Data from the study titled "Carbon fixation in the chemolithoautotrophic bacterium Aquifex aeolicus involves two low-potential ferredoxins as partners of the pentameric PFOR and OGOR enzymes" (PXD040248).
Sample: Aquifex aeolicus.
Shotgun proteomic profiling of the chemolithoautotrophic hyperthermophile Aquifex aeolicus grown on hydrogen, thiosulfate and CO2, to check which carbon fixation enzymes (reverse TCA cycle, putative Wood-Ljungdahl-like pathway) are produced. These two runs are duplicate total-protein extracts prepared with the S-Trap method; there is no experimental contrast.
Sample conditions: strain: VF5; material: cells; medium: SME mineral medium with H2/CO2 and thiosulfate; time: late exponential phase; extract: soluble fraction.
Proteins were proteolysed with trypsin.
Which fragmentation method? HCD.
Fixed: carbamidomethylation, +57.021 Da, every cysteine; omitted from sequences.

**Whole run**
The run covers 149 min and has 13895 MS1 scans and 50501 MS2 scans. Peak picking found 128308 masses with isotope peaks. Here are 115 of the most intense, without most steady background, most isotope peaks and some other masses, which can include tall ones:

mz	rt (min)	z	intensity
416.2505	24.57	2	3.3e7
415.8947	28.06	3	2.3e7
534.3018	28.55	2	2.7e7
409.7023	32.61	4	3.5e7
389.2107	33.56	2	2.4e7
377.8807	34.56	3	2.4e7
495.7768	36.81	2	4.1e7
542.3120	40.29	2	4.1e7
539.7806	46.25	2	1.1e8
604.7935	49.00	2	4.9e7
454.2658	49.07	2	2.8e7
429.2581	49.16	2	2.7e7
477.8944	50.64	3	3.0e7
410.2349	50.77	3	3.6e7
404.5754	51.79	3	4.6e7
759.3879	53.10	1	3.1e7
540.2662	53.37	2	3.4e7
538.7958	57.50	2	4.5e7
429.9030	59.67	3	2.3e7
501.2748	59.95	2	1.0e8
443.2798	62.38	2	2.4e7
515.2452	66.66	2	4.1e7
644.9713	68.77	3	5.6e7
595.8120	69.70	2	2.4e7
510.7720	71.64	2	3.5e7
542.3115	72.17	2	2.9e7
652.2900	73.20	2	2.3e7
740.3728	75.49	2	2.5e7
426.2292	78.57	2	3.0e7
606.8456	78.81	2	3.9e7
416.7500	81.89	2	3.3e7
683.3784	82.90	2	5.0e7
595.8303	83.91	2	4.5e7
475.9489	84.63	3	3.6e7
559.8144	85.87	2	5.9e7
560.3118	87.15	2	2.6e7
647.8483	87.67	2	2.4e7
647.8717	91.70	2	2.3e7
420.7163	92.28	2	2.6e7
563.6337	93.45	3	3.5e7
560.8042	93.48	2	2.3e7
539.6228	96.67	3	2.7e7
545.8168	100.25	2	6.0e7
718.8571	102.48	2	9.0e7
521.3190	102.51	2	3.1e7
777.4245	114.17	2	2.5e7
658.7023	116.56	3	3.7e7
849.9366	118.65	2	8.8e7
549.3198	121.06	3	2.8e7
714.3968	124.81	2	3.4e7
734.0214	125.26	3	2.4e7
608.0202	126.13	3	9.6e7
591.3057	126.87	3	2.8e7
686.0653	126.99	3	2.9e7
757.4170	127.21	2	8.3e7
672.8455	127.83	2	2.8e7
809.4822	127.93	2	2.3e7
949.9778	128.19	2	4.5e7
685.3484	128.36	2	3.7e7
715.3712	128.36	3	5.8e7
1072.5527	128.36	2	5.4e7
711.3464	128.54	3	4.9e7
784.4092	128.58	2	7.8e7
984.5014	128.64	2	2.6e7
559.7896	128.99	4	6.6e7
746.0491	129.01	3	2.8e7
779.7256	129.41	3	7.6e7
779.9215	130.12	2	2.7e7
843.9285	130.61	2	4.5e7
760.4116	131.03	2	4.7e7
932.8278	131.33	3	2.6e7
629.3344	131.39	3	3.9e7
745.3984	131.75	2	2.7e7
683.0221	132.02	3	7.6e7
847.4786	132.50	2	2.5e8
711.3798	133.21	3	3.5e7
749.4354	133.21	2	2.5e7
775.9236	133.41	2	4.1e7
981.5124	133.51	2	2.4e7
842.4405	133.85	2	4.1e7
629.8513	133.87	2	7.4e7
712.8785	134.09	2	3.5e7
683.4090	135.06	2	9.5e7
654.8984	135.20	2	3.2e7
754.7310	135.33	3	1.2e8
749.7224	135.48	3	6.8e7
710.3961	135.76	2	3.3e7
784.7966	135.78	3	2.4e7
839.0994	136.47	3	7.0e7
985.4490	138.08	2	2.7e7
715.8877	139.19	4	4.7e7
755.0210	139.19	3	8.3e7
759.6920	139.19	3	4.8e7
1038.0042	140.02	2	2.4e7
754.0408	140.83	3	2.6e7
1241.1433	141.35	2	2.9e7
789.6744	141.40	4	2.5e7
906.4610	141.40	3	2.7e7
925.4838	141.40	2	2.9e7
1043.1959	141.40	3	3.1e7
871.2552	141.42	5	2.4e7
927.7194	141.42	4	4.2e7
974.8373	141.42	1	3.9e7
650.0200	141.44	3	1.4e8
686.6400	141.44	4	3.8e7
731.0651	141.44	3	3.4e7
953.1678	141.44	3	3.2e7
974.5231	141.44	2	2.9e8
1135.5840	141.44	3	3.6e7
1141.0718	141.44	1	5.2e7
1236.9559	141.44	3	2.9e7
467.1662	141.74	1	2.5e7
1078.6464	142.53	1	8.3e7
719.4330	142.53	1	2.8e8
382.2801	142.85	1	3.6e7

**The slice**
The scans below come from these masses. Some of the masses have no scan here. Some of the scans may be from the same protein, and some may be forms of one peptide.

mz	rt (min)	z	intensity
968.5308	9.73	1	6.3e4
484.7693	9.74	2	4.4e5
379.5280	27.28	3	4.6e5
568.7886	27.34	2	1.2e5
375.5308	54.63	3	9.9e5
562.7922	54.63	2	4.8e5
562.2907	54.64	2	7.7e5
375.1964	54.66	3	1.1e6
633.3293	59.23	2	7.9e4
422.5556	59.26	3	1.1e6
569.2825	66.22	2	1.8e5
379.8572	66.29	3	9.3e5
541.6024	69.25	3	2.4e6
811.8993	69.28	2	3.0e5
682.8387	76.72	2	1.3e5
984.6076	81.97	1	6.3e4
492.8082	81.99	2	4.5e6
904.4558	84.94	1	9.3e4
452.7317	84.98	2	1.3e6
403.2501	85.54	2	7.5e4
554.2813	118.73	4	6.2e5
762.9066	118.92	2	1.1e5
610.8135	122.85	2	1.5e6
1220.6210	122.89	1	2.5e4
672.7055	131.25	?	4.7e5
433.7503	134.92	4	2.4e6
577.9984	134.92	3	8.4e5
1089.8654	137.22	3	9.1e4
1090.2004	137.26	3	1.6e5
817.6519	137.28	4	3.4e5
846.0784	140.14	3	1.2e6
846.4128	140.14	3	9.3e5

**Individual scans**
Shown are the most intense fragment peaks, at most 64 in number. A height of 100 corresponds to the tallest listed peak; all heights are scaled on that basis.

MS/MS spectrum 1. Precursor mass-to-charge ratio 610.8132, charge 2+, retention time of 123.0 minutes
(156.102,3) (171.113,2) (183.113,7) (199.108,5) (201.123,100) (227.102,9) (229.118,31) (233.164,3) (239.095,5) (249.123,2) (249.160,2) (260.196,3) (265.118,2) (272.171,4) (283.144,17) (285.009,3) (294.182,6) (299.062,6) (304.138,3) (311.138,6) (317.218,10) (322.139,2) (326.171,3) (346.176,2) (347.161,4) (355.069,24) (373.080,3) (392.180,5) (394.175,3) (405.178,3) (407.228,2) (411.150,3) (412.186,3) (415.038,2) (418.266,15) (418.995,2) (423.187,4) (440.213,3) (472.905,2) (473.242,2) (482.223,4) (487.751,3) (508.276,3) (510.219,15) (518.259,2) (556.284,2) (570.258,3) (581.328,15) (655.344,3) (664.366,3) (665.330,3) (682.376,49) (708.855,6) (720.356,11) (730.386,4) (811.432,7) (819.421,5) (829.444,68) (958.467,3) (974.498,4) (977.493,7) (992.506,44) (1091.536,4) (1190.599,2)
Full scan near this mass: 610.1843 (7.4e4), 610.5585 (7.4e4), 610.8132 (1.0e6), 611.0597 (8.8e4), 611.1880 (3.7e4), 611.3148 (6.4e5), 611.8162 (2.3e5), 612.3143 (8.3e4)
First choice: DLYFTYTGIK (prob. 99%)
Source protein: Ribonucleoside-diphosphate reductase subunit alpha (nrdA, O66503)
Matched peaks: 171.11 -> GI internal, 201.12 -> a2+, 229.12 -> b2+, 249.12 -> FT internal, 260.20 -> y2+, 265.12 -> TY internal, 283.14 -> YF-CO internal, 311.14 -> YF internal, 317.22 -> y3+, 322.14 -> YTG internal, 392.18 -> b3+, 394.18 -> YFT-H2O internal, 412.19 -> YFT internal, 418.27 -> y4+, 423.19 -> TYTG internal, 487.75 -> y8-H2O++, 581.33 -> y5+, 664.37 -> y6-H2O+, 682.38 -> y6+, 811.43 -> y7-H2O+, 829.44 -> y7+, 974.50 -> y8-H2O+, 992.51 -> y8+

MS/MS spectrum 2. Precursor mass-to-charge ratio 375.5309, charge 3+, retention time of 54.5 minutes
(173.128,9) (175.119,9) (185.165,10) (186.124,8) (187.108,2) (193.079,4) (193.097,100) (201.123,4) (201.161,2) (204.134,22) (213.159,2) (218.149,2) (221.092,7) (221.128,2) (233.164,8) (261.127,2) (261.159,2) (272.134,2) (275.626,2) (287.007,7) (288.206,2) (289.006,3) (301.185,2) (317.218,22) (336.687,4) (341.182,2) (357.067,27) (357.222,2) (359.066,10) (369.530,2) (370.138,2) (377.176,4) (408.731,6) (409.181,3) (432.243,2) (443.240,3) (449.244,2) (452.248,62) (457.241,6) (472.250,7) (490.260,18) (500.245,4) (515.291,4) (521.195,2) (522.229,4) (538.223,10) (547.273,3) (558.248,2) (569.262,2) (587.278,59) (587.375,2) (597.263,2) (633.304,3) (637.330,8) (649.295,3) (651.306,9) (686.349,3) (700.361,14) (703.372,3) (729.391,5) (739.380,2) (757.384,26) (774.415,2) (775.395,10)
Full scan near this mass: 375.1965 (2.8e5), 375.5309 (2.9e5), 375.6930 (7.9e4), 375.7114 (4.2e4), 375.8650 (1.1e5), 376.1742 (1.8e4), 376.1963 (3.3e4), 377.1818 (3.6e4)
First choice: GYSLRDDLGK picked at isotope +1 (prob. 99%)
Source protein: Ribonucleoside-diphosphate reductase subunit alpha (nrdA, O66503)
Matched peaks: 173.13 -> SL-CO internal, 186.12 -> y2-H2O+, 187.11 -> y2-NH3+, 193.10 -> a2+, 201.12 -> SL internal, 204.13 -> y2+, 221.09 -> b2+, 272.13 -> RD internal, 317.22 -> y3+, 357.22 -> SLR internal, 408.73 -> y7++, 432.24 -> y4+, 443.24 -> y8-H2O++, 452.25 -> y8++, 472.25 -> SLRD internal, 500.25 -> LRDD internal, 547.27 -> y5+, 686.35 -> y6-NH3+, 703.37 -> y6+

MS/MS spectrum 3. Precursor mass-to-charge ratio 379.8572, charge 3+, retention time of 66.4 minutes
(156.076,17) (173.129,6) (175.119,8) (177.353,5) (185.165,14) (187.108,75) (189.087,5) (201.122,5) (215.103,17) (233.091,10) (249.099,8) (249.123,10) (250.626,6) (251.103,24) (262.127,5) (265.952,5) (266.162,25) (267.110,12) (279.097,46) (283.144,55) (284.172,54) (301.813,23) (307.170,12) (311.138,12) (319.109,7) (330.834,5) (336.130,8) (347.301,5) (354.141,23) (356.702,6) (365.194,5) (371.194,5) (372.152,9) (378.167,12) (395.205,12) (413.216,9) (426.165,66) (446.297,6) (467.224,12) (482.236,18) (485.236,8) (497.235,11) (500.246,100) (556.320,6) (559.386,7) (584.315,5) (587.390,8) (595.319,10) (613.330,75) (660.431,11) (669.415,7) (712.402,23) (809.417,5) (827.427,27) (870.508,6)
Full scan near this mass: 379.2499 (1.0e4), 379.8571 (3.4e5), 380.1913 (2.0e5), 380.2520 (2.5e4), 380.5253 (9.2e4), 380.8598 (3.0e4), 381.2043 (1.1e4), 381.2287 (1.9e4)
First choice: FYDVLSEHK (prob. 99%)
Source protein: Ribonucleoside-diphosphate reductase subunit alpha (nrdA, O66503)
Matched peaks: 173.13 -> LS-CO internal, 187.11 -> DV-CO internal, 201.12 -> LS internal, 215.10 -> DV internal, 249.10 -> EH-H2O internal, 250.63 -> y4++, 251.10 -> YD-CO internal, 266.16 -> y2-H2O+, 267.11 -> EH internal, 279.10 -> YD internal, 283.14 -> a2+, 284.17 -> y2+, 307.17 -> y5++, 311.14 -> b2+, 330.83 -> y8+++, 336.13 -> SEH-H2O internal, 354.14 -> SEH internal, 356.70 -> y6++, 378.17 -> YDV internal, 395.21 -> y3-H2O+, 413.22 -> y3+, 426.17 -> b3+, 467.22 -> LSEH internal, 482.24 -> y4-H2O+, 500.25 -> y4+, 595.32 -> y5-H2O+, 613.33 -> y5+, 712.40 -> y6+, 809.42 -> y7-H2O+, 827.43 -> y7+

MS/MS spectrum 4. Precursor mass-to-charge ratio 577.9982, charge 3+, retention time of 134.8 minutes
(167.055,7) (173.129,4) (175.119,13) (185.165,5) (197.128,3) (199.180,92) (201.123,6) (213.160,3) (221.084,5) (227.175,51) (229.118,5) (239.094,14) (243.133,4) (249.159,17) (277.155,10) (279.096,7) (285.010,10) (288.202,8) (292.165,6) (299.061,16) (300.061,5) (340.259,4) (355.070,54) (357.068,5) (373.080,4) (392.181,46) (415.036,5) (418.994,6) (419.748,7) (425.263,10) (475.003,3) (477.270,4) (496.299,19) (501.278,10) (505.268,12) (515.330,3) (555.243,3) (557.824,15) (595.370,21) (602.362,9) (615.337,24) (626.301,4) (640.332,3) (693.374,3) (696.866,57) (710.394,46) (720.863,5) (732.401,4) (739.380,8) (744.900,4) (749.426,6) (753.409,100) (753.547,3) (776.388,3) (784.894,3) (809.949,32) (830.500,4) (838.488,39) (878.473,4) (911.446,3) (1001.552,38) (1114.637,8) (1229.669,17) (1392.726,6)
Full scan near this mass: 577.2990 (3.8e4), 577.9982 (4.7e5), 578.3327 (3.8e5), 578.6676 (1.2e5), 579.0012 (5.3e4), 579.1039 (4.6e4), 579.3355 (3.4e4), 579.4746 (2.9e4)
First choice: LLLYDLYKDVAHLR (prob. 99%)
Source protein: Ribonucleoside-diphosphate reductase subunit alpha (nrdA, O66503)
Matched peaks: 175.12 -> y1+, 199.18 -> a2+, 201.12 -> DL-CO internal, 227.18 -> b2+, 229.12 -> DL internal, 249.16 -> LY-CO internal, 277.16 -> LY internal, 279.10 -> YD internal, 288.20 -> y2+, 292.17 -> YK internal, 340.26 -> b3+, 392.18 -> LYD internal, 419.75 -> y7++, 425.26 -> y3+, 496.30 -> y4+, 501.28 -> y8++, 505.27 -> LLYD internal, 555.24 -> YDLY internal, 557.82 -> y9++, 595.37 -> y5+, 615.34 -> y10++, 693.37 -> y6-NH3+, 696.87 -> y11++, 710.39 -> y6+, 744.90 -> y12-NH3++, 753.41 -> y12++, 809.95 -> y13++, 838.49 -> y7+, 1001.55 -> y8+, 1114.64 -> y9+, 1229.67 -> y10+, 1392.73 -> y11+
Probably mixed in: IIHM[Oxidation]DLLEFSNIIR, charge 3, m/z 577.32; its peaks: 515.33 -> y4+, 602.36 -> y5+, 626.30 -> b5+, 739.38 -> b6+, 749.43 -> y6+, 878.47 -> y7+

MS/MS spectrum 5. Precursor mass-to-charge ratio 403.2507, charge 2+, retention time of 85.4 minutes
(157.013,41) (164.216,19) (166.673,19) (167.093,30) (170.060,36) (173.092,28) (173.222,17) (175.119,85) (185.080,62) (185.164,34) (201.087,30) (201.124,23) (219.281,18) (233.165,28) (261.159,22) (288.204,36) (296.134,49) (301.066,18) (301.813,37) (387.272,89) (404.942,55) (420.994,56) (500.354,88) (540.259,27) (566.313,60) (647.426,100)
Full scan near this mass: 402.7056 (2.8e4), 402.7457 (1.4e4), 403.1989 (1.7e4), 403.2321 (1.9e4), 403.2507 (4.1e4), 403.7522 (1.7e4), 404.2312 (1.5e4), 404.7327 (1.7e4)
First choice: GTFLVLR (prob. 99%)
Source protein: Uncharacterized protein aq_2203 (aq_2203, O67944)
Matched peaks: 175.12 -> y1+, 288.20 -> y2+, 387.27 -> y3+, 500.35 -> y4+, 647.43 -> y5+

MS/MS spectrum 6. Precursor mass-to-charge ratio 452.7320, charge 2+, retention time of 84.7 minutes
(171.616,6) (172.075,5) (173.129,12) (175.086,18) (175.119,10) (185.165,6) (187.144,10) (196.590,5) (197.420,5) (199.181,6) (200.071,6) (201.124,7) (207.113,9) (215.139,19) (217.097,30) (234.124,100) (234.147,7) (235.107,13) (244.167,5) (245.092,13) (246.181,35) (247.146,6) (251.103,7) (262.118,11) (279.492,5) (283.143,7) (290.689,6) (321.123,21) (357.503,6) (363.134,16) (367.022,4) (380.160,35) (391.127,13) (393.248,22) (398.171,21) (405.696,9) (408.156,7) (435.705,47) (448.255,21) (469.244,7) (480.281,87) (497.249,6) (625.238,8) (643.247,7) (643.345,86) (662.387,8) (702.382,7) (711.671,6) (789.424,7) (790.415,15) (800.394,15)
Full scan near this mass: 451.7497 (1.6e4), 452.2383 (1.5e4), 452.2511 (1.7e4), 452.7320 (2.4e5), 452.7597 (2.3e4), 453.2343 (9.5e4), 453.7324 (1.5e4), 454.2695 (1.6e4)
First choice: NFYSFVK (prob. 99%)
Source protein: Ribonucleoside-diphosphate reductase subunit alpha (nrdA, O66503)
Matched peaks: 207.11 -> SF-CO internal, 217.10 -> SF-H2O internal, 234.12 -> a2+, 235.11 -> SF internal, 245.09 -> b2-NH3+, 246.18 -> y2+, 247.15 -> FV internal, 251.10 -> YS internal, 262.12 -> b2+, 380.16 -> FYS-H2O internal, 393.25 -> y3+, 398.17 -> FYS internal, 408.16 -> b3-NH3+, 480.28 -> y4+, 643.35 -> y5+, 790.42 -> y6+

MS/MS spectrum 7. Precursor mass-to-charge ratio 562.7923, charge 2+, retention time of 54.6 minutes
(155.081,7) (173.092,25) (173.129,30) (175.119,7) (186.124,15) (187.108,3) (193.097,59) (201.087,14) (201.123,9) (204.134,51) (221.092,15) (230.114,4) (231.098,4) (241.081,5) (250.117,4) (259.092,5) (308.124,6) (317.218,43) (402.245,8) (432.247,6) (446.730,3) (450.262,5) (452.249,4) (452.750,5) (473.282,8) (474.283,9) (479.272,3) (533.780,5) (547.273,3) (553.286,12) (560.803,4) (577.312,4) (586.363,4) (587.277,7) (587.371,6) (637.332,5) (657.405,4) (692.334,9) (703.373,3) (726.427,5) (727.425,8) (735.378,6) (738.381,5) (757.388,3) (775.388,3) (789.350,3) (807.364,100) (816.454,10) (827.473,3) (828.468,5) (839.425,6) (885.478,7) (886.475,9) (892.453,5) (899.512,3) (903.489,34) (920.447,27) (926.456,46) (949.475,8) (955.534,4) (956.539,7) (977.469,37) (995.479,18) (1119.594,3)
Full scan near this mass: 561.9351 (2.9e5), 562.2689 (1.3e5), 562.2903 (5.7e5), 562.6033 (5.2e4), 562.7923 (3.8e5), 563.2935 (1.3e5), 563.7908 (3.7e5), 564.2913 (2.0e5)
First choice: GYSLRDDLGK picked at isotope +1 (prob. 99%)
Source protein: Ribonucleoside-diphosphate reductase subunit alpha (nrdA, O66503)
Matched peaks: 173.13 -> SL-CO internal, 186.12 -> y2-H2O+, 187.11 -> y2-NH3+, 193.10 -> a2+, 201.12 -> SL internal, 204.13 -> y2+, 221.09 -> b2+, 308.12 -> b3+, 317.22 -> y3+, 432.25 -> y4+, 452.25 -> y8++, 452.75 -> y8++ isotope, 533.78 -> y9++, 547.27 -> y5+, 553.29 -> precursor-H2O++, 577.31 -> b5+, 692.33 -> b6+, 703.37 -> y6+, 789.35 -> b7-H2O+, 807.36 -> b7+, 816.45 -> y7+, 885.48 -> y8-H2O+, 886.48 -> y8-H2O+ isotope, 892.45 -> a8+, 903.49 -> y8+, 920.45 -> b8+, 949.48 -> a9+, 977.47 -> b9+

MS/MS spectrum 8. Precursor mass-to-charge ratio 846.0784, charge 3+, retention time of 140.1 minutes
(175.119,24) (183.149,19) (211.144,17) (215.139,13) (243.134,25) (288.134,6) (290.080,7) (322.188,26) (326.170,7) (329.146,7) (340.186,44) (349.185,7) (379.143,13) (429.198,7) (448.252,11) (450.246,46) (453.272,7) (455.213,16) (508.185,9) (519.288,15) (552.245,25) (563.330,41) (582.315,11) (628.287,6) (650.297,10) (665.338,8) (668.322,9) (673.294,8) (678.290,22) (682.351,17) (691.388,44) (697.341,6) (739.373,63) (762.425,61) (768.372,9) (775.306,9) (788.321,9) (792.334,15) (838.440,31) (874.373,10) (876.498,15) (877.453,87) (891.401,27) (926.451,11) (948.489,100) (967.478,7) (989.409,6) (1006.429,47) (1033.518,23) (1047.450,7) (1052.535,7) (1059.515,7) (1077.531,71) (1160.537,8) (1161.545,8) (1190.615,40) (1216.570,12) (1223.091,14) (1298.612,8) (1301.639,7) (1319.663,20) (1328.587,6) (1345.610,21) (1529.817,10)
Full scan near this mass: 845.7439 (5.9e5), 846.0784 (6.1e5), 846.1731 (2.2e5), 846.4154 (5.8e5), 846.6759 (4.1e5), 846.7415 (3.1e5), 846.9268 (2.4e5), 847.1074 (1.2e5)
First choice: FACEGLNVDPLELEADAQIQFR picked at isotope +1 (prob. 99%)
Source protein: Ribonucleoside-diphosphate reductase subunit alpha (nrdA, O66503)
Matched peaks: 175.12 -> y1+, 183.15 -> PL-CO internal, 211.14 -> PL internal, 215.14 -> LE-CO internal, 243.13 -> LE internal, 290.08 -> CE internal, 322.19 -> y2+, 326.17 -> DPL internal, 329.15 -> NVD internal, 340.19 -> PLE internal, 379.14 -> b3+, 429.20 -> LEAD internal, 450.25 -> y3+, 453.27 -> PLEL internal, 455.21 -> DPLE internal, 508.19 -> b4+, 563.33 -> y4+, 582.32 -> PLELE internal, 650.30 -> a6+, 678.29 -> b6+, 691.39 -> y5+, 762.43 -> y6+, 775.31 -> b7-NH3+, 792.33 -> b7+, 874.37 -> b8-NH3+, 877.45 -> y7+, 891.40 -> b8+, 948.49 -> y8+, 989.41 -> b9-NH3+, 1006.43 -> b9+, 1059.52 -> y9-H2O+, 1077.53 -> y9+, 1190.62 -> y10+, 1216.57 -> b11+, 1301.64 -> y11-H2O+, 1319.66 -> y11+, 1328.59 -> b12-NH3+, 1345.61 -> b12+

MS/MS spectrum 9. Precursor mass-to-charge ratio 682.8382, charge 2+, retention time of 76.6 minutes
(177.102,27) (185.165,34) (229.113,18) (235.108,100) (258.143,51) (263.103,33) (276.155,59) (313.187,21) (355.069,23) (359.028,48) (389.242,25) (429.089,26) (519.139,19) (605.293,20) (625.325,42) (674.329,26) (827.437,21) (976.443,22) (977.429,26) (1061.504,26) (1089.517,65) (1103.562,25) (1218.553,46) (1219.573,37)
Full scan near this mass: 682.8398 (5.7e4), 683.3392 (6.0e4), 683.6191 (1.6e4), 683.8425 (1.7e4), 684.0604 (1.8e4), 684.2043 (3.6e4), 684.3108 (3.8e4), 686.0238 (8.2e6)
First choice: DFEEGREILEK (prob. 99%)
Source protein: Uncharacterized protein aq_2203 (aq_2203, O67944)
Matched peaks: 235.11 -> a2+, 258.14 -> y2-H2O+, 263.10 -> b2+, 276.16 -> y2+, 389.24 -> y3+, 625.33 -> y10++, 674.33 -> precursor-NH3++, 976.44 -> b8+, 1089.52 -> b9+, 1218.55 -> b10+

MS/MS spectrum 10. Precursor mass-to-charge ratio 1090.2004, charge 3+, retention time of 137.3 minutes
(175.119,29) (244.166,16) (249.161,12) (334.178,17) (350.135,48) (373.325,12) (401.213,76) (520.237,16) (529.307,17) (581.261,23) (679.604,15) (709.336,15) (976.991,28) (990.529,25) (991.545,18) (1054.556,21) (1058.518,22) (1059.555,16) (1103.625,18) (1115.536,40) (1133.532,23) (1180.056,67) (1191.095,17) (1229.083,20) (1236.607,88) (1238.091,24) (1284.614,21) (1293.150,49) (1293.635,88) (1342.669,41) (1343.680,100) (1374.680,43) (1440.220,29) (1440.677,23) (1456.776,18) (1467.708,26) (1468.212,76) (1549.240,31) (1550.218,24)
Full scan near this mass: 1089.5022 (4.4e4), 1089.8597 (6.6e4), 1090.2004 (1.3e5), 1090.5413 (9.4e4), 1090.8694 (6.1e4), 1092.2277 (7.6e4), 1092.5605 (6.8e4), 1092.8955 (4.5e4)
First choice: GIYGEYLLENYSEEDFNKLANYIKPER picked at isotope +1 (prob. 99%)
Source protein: Ribonucleoside-diphosphate reductase subunit alpha (nrdA, O66503)
Matched peaks: 175.12 -> y1+, 334.18 -> b3+, 350.14 -> YGE internal, 401.21 -> y3+, 520.24 -> b5+, 529.31 -> y4+, 976.99 -> y16++, 990.53 -> y8+, 1058.52 -> y17++, 1103.63 -> y9+, 1115.54 -> y18++, 1180.06 -> y19++, 1236.61 -> y20++, 1284.61 -> y21-NH3++, 1293.15 -> y21++, 1374.68 -> y22++, 1467.71 -> y24++, 1468.21 -> y24++ isotope, 1549.24 -> y25++

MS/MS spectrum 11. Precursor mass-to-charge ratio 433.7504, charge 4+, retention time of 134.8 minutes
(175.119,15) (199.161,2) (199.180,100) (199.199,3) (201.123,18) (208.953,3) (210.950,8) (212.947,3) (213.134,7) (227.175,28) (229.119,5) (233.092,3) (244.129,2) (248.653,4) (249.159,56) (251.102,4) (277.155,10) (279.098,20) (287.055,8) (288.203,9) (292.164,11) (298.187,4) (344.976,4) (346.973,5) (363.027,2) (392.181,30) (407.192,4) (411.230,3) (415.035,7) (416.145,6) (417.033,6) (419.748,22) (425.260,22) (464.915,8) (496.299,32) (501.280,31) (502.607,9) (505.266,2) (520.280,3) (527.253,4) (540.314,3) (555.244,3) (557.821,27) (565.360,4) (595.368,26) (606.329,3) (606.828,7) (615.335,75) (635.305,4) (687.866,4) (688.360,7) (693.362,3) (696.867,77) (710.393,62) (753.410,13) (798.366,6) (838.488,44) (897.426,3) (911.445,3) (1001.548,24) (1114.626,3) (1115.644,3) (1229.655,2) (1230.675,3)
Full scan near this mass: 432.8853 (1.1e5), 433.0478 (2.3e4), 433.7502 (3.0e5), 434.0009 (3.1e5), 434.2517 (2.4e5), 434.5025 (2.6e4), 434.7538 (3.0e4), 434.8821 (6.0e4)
The same neutral mass as scan 4, at another charge and at about the same time. The peaks in common include that scan's y8+, y8++, y9+, y9++, y10+, y10++, y11++ and y12++.
First choice: LLLYDLYKDVAHLR (prob. 99%)
Source protein: Ribonucleoside-diphosphate reductase subunit alpha (nrdA, O66503)
Matched peaks: 175.12 -> y1+, 199.18 -> a2+, 201.12 -> DL-CO internal, 213.13 -> y3++, 227.18 -> b2+, 229.12 -> DL internal, 244.13 -> KD internal, 248.65 -> y4++, 249.16 -> LY-CO internal, 251.10 -> YD-CO internal, 277.16 -> LY internal, 279.10 -> YD internal, 288.20 -> y2+, 292.16 -> YK internal, 298.19 -> y5++, 392.18 -> LYD internal, 407.19 -> YKD internal, 411.23 -> y7-NH3++, 419.75 -> y7++, 425.26 -> y3+, 464.92 -> y11+++, 496.30 -> y4+, 501.28 -> y8++, 502.61 -> y12+++, 505.27 -> LLYD internal, 555.24 -> YDLY internal, 557.82 -> y9++, 595.37 -> y5+, 606.33 -> y10-H2O++, 615.34 -> y10++, 687.87 -> y11-H2O++, 688.36 -> y11-NH3++, 693.36 -> y6-NH3+, 696.87 -> y11++, 710.39 -> y6+, 753.41 -> y12++, 838.49 -> y7+, 1001.55 -> y8+, 1114.63 -> y9+, 1229.66 -> y10+

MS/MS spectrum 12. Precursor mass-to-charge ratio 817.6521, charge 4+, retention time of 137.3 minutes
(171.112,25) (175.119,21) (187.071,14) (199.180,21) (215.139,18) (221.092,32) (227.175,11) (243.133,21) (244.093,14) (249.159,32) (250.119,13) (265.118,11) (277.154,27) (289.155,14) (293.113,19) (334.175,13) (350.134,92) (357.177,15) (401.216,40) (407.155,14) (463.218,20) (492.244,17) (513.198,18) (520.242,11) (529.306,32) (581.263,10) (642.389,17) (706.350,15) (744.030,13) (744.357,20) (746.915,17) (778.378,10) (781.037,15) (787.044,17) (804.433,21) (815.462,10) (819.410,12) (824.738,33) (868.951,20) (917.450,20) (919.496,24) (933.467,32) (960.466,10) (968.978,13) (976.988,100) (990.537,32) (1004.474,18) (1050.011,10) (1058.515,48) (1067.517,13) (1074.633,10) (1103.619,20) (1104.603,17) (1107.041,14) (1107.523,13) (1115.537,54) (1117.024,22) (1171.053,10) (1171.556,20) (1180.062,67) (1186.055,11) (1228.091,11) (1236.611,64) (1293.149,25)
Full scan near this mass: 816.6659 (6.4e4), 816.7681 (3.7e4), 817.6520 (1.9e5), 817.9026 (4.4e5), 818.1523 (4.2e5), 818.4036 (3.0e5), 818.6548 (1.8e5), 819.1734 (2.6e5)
First choice: GIYGEYLLENYSEEDFNKLANYIKPER (prob. 99%)
Source protein: Ribonucleoside-diphosphate reductase subunit alpha (nrdA, O66503)
Matched peaks: 171.11 -> b2+, 175.12 -> y1+, 187.07 -> GE internal, 199.18 -> LL-CO internal, 215.14 -> LE-CO internal, 221.09 -> YG internal, 227.18 -> LL internal, 243.13 -> LE internal, 244.09 -> EN internal, 249.16 -> IY-CO internal, 265.12 -> EY-CO internal, 277.15 -> IY internal, 293.11 -> EY internal, 334.18 -> b3+, 350.13 -> YGE internal, 357.18 -> LEN internal, 401.22 -> y3+, 407.16 -> ENY internal, 463.22 -> IYGE internal, 492.24 -> a5+, 513.20 -> YGEY internal, 520.24 -> b5+, 529.31 -> y4+, 642.39 -> y5+, 744.03 -> y18+++, 746.92 -> y12++, 778.38 -> b7-H2O+, 787.04 -> y19+++, 804.43 -> y13++, 824.74 -> y20+++, 868.95 -> y14++, 919.50 -> y7+, 933.47 -> y15++, 976.99 -> y16++, 990.54 -> y8+, 1050.01 -> y17-NH3++, 1058.52 -> y17++, 1103.62 -> y9+, 1115.54 -> y18++, 1171.05 -> y19-H2O++, 1171.56 -> y19-NH3++, 1180.06 -> y19++, 1228.09 -> y20-NH3++, 1236.61 -> y20++, 1293.15 -> y21++

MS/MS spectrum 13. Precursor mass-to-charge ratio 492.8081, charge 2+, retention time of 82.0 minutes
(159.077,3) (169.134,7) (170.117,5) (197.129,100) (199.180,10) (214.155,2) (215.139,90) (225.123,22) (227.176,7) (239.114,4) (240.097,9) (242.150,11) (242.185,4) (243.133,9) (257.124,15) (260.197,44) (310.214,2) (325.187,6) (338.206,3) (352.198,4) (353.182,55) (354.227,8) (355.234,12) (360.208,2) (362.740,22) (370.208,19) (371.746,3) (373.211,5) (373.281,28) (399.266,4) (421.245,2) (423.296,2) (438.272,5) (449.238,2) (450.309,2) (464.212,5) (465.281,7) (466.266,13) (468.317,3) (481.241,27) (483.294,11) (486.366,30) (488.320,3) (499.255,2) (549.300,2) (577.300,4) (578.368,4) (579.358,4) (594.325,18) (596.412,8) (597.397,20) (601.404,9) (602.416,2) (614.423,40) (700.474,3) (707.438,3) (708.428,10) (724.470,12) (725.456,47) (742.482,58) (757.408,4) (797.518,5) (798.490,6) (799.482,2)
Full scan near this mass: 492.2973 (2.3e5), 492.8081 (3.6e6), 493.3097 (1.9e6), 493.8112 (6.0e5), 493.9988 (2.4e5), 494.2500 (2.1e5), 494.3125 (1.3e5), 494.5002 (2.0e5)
First choice: EIQQLLIK (prob. 99%)
Source protein: Ribonucleoside-diphosphate reductase subunit alpha (nrdA, O66503)
Matched peaks: 199.18 -> LL-CO internal, 214.16 -> IQ-CO internal, 215.14 -> a2+, 225.12 -> b2-H2O+, 227.18 -> LL internal, 242.15 -> IQ internal, 242.19 -> y2-H2O+, 243.13 -> b2+, 257.12 -> QQ internal, 260.20 -> y2+, 353.18 -> b3-H2O+, 355.23 -> QLL internal, 370.21 -> IQQ internal, 371.75 -> y6++, 373.28 -> y3+, 468.32 -> QLLI internal, 481.24 -> b4-H2O+, 483.29 -> IQQL internal, 486.37 -> y4+, 499.26 -> b4+, 594.33 -> b5-H2O+, 597.40 -> y5-NH3+, 614.42 -> y5+, 725.46 -> y6-NH3+, 742.48 -> y6+

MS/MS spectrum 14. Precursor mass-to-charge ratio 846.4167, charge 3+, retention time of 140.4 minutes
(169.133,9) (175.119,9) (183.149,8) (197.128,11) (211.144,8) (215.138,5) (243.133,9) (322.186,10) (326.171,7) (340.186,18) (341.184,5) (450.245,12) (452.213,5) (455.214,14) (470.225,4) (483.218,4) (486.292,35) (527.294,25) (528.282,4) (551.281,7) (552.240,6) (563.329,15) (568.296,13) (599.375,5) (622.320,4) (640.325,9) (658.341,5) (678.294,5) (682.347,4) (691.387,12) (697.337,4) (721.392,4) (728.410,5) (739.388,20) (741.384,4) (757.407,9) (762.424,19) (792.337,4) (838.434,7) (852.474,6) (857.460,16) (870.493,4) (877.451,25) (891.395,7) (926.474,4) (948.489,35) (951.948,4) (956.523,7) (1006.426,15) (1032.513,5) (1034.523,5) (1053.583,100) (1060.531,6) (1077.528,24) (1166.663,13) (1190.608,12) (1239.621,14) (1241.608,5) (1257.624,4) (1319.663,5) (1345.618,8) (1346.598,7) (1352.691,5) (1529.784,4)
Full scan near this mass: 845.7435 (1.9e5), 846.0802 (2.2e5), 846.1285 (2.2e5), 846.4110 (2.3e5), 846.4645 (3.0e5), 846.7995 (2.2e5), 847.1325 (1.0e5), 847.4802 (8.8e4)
First choice: FACEGLNVDPLELEADAQIQFR picked at isotope +2 (prob. 99%)
Source protein: Ribonucleoside-diphosphate reductase subunit alpha (nrdA, O66503)
Matched peaks: 175.12 -> y1+, 322.19 -> y2+, 326.17 -> DPL internal, 340.19 -> PLE internal, 450.25 -> y3+, 455.21 -> DPLE internal, 563.33 -> y4+, 678.29 -> b6+, 691.39 -> y5+, 762.42 -> y6+, 792.34 -> b7+, 877.45 -> y7+, 891.40 -> b8+, 948.49 -> y8+, 1006.43 -> b9+, 1077.53 -> y9+, 1190.61 -> y10+, 1319.66 -> y11+, 1345.62 -> b12+, 1529.78 -> y13+

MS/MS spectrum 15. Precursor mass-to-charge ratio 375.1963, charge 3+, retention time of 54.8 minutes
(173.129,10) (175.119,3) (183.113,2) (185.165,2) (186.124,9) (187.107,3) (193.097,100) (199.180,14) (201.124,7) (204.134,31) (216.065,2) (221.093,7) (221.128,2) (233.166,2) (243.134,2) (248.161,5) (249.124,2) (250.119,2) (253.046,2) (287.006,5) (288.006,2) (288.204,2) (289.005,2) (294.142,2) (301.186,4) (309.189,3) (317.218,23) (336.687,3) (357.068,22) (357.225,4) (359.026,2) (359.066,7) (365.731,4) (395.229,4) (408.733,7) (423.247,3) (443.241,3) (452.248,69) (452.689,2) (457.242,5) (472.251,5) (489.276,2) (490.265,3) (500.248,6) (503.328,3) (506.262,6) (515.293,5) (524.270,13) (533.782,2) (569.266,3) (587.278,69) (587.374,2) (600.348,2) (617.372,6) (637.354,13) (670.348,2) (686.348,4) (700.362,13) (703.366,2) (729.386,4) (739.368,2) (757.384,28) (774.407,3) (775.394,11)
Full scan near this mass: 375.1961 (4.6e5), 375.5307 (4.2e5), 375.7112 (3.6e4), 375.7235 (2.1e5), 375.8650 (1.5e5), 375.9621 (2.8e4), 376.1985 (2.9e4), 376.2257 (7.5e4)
First choice: GYSLRDDLGK (prob. 99%)
Source protein: Ribonucleoside-diphosphate reductase subunit alpha (nrdA, O66503)
Matched peaks: 173.13 -> SL-CO internal, 183.11 -> SL-H2O internal, 186.12 -> y2-H2O+, 187.11 -> y2-NH3+, 193.10 -> a2+, 201.12 -> SL internal, 204.13 -> y2+, 221.09 -> b2+, 317.22 -> y3+, 357.23 -> SLR internal, 408.73 -> y7++, 443.24 -> y8-H2O++, 452.25 -> y8++, 472.25 -> SLRD internal, 500.25 -> LRDD internal, 533.78 -> y9++, 686.35 -> y6-NH3+, 703.37 -> y6+

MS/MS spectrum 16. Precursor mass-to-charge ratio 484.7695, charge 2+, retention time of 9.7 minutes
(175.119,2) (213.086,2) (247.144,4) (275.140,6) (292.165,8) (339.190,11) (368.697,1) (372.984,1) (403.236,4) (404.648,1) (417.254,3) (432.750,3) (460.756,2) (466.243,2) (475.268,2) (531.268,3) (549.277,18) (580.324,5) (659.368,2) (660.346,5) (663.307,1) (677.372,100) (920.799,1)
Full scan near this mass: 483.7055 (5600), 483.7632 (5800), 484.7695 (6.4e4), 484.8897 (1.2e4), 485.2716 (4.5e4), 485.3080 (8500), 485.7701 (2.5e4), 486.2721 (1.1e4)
First choice: YKPYNRK (prob. 99%)
Source protein: Ribonucleoside-diphosphate reductase subunit alpha (nrdA, O66503)
Matched peaks: 275.14 -> b2-NH3+, 292.17 -> b2+, 339.19 -> y5++, 403.24 -> y6++, 417.25 -> y3+, 531.27 -> PYNR internal, 580.32 -> y4+, 660.35 -> y5-NH3+, 677.37 -> y5+

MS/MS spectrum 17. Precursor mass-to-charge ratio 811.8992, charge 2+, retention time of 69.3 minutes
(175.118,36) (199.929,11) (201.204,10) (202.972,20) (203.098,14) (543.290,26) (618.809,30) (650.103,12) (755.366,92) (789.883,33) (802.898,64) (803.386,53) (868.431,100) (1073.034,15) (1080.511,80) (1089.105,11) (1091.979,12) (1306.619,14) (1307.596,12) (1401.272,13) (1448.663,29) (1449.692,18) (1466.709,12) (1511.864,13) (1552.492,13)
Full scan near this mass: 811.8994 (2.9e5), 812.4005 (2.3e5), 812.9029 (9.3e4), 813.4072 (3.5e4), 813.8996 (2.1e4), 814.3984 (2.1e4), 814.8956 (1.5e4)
First choice: VSAERPDWTYTAAR (prob. 90%)
Source protein: Ribonucleoside-diphosphate reductase subunit alpha (nrdA, O66503)
Matched peaks: 175.12 -> y1+, 543.29 -> b5+, 618.81 -> y10++, 755.37 -> b7+, 802.90 -> precursor-H2O++, 803.39 -> precursor-NH3++, 868.43 -> y7+, 1080.51 -> y9+, 1306.62 -> b11+, 1448.66 -> b13+

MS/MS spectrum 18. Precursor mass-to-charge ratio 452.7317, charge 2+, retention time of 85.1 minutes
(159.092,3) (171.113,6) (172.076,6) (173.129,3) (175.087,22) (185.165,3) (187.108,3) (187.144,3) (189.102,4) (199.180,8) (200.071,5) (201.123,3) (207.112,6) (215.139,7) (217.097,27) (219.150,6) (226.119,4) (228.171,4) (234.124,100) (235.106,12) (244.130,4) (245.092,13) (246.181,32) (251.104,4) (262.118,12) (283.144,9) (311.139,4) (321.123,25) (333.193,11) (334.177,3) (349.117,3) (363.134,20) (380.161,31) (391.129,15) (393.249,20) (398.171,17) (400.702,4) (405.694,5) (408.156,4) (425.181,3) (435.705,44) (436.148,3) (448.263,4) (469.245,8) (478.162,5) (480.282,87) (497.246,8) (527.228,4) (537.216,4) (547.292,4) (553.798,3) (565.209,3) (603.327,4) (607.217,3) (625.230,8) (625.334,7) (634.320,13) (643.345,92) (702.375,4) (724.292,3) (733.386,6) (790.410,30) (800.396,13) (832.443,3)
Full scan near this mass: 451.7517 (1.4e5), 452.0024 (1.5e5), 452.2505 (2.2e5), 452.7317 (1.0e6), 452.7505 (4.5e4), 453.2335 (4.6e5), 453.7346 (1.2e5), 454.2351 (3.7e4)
Same precursor as scan 6 and at about the same time. Shared peaks include that scan's b2+, y2+, y3+, y4+, y5+ and y6+.
First choice: NFYSFVK (prob. 99%)
Source protein: Ribonucleoside-diphosphate reductase subunit alpha (nrdA, O66503)
Matched peaks: 207.11 -> SF-CO internal, 217.10 -> SF-H2O internal, 228.17 -> y2-H2O+, 234.12 -> a2+, 235.11 -> SF internal, 245.09 -> b2-NH3+, 246.18 -> y2+, 251.10 -> YS internal, 262.12 -> b2+, 283.14 -> FY-CO internal, 311.14 -> FY internal, 334.18 -> SFV internal, 380.16 -> FYS-H2O internal, 393.25 -> y3+, 398.17 -> FYS internal, 408.16 -> b3-NH3+, 425.18 -> b3+, 480.28 -> y4+, 625.33 -> y5-H2O+, 643.35 -> y5+, 790.41 -> y6+

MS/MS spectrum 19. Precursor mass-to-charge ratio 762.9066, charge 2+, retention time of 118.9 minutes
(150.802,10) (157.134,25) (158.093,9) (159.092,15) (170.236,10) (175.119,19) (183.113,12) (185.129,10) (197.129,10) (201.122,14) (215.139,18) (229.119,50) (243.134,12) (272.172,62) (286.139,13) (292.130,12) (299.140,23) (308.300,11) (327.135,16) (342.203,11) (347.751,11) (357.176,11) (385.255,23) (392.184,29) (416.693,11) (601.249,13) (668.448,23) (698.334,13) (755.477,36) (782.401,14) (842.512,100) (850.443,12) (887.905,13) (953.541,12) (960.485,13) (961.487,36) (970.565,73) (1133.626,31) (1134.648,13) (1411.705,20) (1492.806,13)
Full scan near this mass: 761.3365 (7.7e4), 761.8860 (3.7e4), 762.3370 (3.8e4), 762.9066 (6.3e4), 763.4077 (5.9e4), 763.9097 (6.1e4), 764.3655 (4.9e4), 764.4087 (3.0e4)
First choice: IDYYQSSGLIIPR (prob. 99%)
Source protein: Uncharacterized protein aq_2203 (aq_2203, O67944)
Matched peaks: 158.09 -> y1-NH3+, 175.12 -> y1+, 201.12 -> a2+, 229.12 -> b2+, 272.17 -> y2+, 292.13 -> YQ internal, 299.14 -> YY-CO internal, 327.14 -> YY internal, 385.26 -> y3+, 392.18 -> b3+, 668.45 -> y6+, 755.48 -> y7+, 842.51 -> y8+, 953.54 -> y9-NH3+, 970.57 -> y9+, 1133.63 -> y10+, 1411.71 -> y12+

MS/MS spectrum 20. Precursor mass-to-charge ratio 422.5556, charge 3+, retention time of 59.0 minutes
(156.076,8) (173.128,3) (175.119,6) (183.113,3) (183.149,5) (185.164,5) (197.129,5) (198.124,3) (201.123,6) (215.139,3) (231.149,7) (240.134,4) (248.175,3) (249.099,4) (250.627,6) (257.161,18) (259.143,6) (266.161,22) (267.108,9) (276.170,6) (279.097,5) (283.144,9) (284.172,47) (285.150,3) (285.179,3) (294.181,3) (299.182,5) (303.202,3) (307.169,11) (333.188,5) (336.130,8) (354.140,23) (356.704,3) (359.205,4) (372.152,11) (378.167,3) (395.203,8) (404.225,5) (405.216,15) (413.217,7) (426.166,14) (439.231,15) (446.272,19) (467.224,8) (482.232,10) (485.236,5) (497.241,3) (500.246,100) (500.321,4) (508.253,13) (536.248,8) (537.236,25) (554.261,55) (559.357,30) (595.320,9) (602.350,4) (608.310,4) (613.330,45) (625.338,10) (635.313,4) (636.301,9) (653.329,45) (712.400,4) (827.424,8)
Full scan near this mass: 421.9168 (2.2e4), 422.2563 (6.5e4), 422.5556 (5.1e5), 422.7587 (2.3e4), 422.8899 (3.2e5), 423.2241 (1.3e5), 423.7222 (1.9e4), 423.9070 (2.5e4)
Compared with scan 3, the neutral mass is about 128.10 Da heavier. Shared peaks include that scan's y3+, y4+, y4++, y5+, y5++, y6+, y6++ and y7+. Moved by the same mass: scan 3's b2+ to 439.23 (b3+ here), b3+ to 554.26 (b4+ here).
First choice: KFYDVLSEHK (prob. 99%)
Source protein: Ribonucleoside-diphosphate reductase subunit alpha (nrdA, O66503)
Matched peaks: 173.13 -> LS-CO internal, 183.11 -> LS-H2O internal, 201.12 -> LS internal, 248.18 -> a2+, 249.10 -> EH-H2O internal, 250.63 -> y4++, 259.14 -> b2-NH3+, 266.16 -> y2-H2O+, 267.11 -> EH internal, 276.17 -> b2+, 279.10 -> YD internal, 284.17 -> y2+, 307.17 -> y5++, 336.13 -> SEH-H2O internal, 354.14 -> SEH internal, 356.70 -> y6++, 378.17 -> YDV internal, 395.20 -> y3-H2O+, 405.22 -> y7-H2O++, 413.22 -> y3+, 426.17 -> FYD internal, 439.23 -> b3+, 467.22 -> LSEH internal, 482.23 -> y4-H2O+, 500.25 -> y4+, 536.25 -> b4-H2O+, 537.24 -> b4-NH3+, 554.26 -> b4+, 595.32 -> y5-H2O+, 613.33 -> y5+, 625.34 -> a5+, 635.31 -> b5-H2O+, 636.30 -> b5-NH3+, 653.33 -> b5+, 712.40 -> y6+, 827.42 -> y7+

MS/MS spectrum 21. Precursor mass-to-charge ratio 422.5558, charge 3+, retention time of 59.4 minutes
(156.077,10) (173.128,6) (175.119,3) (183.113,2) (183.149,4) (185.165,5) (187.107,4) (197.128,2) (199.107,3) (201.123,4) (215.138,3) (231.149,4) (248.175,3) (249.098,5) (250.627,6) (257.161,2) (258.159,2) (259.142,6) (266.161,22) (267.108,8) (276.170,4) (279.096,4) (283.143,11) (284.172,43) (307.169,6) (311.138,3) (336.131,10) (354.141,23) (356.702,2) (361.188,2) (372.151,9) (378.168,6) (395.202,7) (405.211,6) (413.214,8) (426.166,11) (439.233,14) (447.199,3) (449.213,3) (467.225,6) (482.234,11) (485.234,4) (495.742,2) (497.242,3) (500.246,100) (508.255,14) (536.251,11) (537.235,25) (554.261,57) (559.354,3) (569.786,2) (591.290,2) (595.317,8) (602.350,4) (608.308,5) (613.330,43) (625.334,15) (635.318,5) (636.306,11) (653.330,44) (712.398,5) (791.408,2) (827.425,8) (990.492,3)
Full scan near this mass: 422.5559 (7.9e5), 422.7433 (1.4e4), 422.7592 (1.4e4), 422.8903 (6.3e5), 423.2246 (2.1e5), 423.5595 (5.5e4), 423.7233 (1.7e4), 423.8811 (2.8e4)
Same precursor as scan 20 and at about the same time. Shared peaks include scan 20's y3+, y4+, y4++, y5+, y5++, y6+, y6++ and y7+.
First choice: KFYDVLSEHK (prob. 99%)
Source protein: Ribonucleoside-diphosphate reductase subunit alpha (nrdA, O66503)
Matched peaks: 173.13 -> LS-CO internal, 183.11 -> LS-H2O internal, 201.12 -> LS internal, 248.18 -> a2+, 249.10 -> EH-H2O internal, 250.63 -> y4++, 258.16 -> b2-H2O+, 259.14 -> b2-NH3+, 266.16 -> y2-H2O+, 267.11 -> EH internal, 276.17 -> b2+, 279.10 -> YD internal, 283.14 -> FY-CO internal, 284.17 -> y2+, 307.17 -> y5++, 311.14 -> FY internal, 336.13 -> SEH-H2O internal, 354.14 -> SEH internal, 356.70 -> y6++, 378.17 -> YDV internal, 395.20 -> y3-H2O+, 405.21 -> y7-H2O++, 413.21 -> y3+, 426.17 -> FYD internal, 439.23 -> b3+, 467.23 -> LSEH internal, 482.23 -> y4-H2O+, 495.74 -> y8++, 500.25 -> y4+, 536.25 -> b4-H2O+, 537.24 -> b4-NH3+, 554.26 -> b4+, 595.32 -> y5-H2O+, 613.33 -> y5+, 625.33 -> a5+, 635.32 -> b5-H2O+, 636.31 -> b5-NH3+, 653.33 -> b5+, 712.40 -> y6+, 827.43 -> y7+, 990.49 -> y8+

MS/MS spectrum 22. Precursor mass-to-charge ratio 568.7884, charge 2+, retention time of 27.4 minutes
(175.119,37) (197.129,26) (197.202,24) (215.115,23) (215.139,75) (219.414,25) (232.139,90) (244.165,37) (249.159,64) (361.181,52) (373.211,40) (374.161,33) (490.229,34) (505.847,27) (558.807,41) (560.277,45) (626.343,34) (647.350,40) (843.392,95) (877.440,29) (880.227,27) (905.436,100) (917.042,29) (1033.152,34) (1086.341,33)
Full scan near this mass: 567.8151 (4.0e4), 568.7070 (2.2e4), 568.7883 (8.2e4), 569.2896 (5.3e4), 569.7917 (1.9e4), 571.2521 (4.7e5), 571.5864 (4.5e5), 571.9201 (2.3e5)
First choice: YLVRDEEGR (prob. 99%)
Source protein: Ribonucleoside-diphosphate reductase subunit alpha (nrdA, O66503)
Matched peaks: 175.12 -> y1+, 215.12 -> y2-NH3+, 232.14 -> y2+, 249.16 -> a2+, 361.18 -> y3+, 490.23 -> y4+, 560.28 -> precursor-NH3++, 647.35 -> b5+, 843.39 -> y7-NH3+, 877.44 -> a7+, 905.44 -> b7+

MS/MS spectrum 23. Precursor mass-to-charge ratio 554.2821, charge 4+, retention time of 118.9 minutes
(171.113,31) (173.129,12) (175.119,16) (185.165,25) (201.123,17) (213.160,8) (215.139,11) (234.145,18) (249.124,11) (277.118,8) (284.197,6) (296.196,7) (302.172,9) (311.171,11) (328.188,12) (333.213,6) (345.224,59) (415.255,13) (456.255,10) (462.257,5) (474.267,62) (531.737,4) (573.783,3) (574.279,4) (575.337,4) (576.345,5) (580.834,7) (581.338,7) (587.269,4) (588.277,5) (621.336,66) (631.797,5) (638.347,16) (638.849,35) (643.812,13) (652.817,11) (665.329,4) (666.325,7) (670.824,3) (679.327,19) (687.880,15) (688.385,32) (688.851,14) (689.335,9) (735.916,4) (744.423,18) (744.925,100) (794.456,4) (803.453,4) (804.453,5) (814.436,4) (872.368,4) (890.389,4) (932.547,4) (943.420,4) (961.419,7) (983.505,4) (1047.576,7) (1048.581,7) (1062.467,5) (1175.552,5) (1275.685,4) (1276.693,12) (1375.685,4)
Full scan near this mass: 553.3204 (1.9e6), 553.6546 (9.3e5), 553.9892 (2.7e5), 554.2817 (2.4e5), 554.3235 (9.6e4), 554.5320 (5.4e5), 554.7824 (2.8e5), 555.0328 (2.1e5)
First choice: none found
Seems to contain ions of: AVLVDIDKEVIEVSK, charge 3, m/z 552.99; its peaks: 171.11 -> b2+, 234.15 -> y2+, 284.20 -> b3+, 333.21 -> y3+, 462.26 -> y4+, 575.34 -> y5+, 803.45 -> y7+

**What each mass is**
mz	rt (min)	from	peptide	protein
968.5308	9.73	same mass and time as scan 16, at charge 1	YKPYNRK	nrdA
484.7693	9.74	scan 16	YKPYNRK	nrdA
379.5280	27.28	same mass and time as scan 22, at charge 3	YLVRDEEGR	nrdA
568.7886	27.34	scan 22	YLVRDEEGR	nrdA
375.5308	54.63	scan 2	GYSLRDDLGK picked at isotope +1	nrdA
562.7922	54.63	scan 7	GYSLRDDLGK picked at isotope +1	nrdA
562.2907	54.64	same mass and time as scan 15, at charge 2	GYSLRDDLGK	nrdA
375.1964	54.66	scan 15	GYSLRDDLGK	nrdA
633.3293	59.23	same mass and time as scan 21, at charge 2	KFYDVLSEHK	nrdA
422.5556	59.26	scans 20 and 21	KFYDVLSEHK	nrdA
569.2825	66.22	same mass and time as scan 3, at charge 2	FYDVLSEHK	nrdA
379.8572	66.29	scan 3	FYDVLSEHK	nrdA
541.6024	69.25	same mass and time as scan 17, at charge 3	VSAERPDWTYTAAR	nrdA
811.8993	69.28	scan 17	VSAERPDWTYTAAR	nrdA
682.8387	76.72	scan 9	DFEEGREILEK	aq_2203
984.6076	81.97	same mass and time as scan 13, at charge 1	EIQQLLIK	nrdA
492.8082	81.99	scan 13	EIQQLLIK	nrdA
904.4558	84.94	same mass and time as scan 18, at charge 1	NFYSFVK	nrdA
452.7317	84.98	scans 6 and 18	NFYSFVK	nrdA
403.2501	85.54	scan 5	GTFLVLR	aq_2203
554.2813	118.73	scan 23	unknown	-
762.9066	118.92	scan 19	IDYYQSSGLIIPR	aq_2203
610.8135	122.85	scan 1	DLYFTYTGIK	nrdA
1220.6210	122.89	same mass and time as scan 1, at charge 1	DLYFTYTGIK	nrdA
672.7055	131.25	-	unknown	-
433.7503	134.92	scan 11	LLLYDLYKDVAHLR	nrdA
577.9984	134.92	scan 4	LLLYDLYKDVAHLR	nrdA
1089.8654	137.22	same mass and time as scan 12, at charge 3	GIYGEYLLENYSEEDFNKLANYIKPER	nrdA
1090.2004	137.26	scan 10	GIYGEYLLENYSEEDFNKLANYIKPER picked at isotope +1	nrdA
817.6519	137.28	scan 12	GIYGEYLLENYSEEDFNKLANYIKPER	nrdA
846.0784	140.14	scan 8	FACEGLNVDPLELEADAQIQFR picked at isotope +1	nrdA
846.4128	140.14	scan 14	FACEGLNVDPLELEADAQIQFR picked at isotope +2	nrdA

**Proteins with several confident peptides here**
- Scans 1, 2, 3, 4, 6, 7, 8, 10, 11, 12, 13, 14, 15, 16, 17, 18, 20, 21 and 22: 12 peptides of Ribonucleoside-diphosphate reductase subunit alpha (nrdA, O66503). These scans cover residues 26-47, 54-61, 67-118, 124-160, 166-174 and 205-214 of its 801 residues.
- Scans 5, 9 and 19: 3 peptides of Uncharacterized protein aq_2203 (aq_2203, O67944). These scans cover residues 3-9, 55-67 and 194-204 of its 212 residues.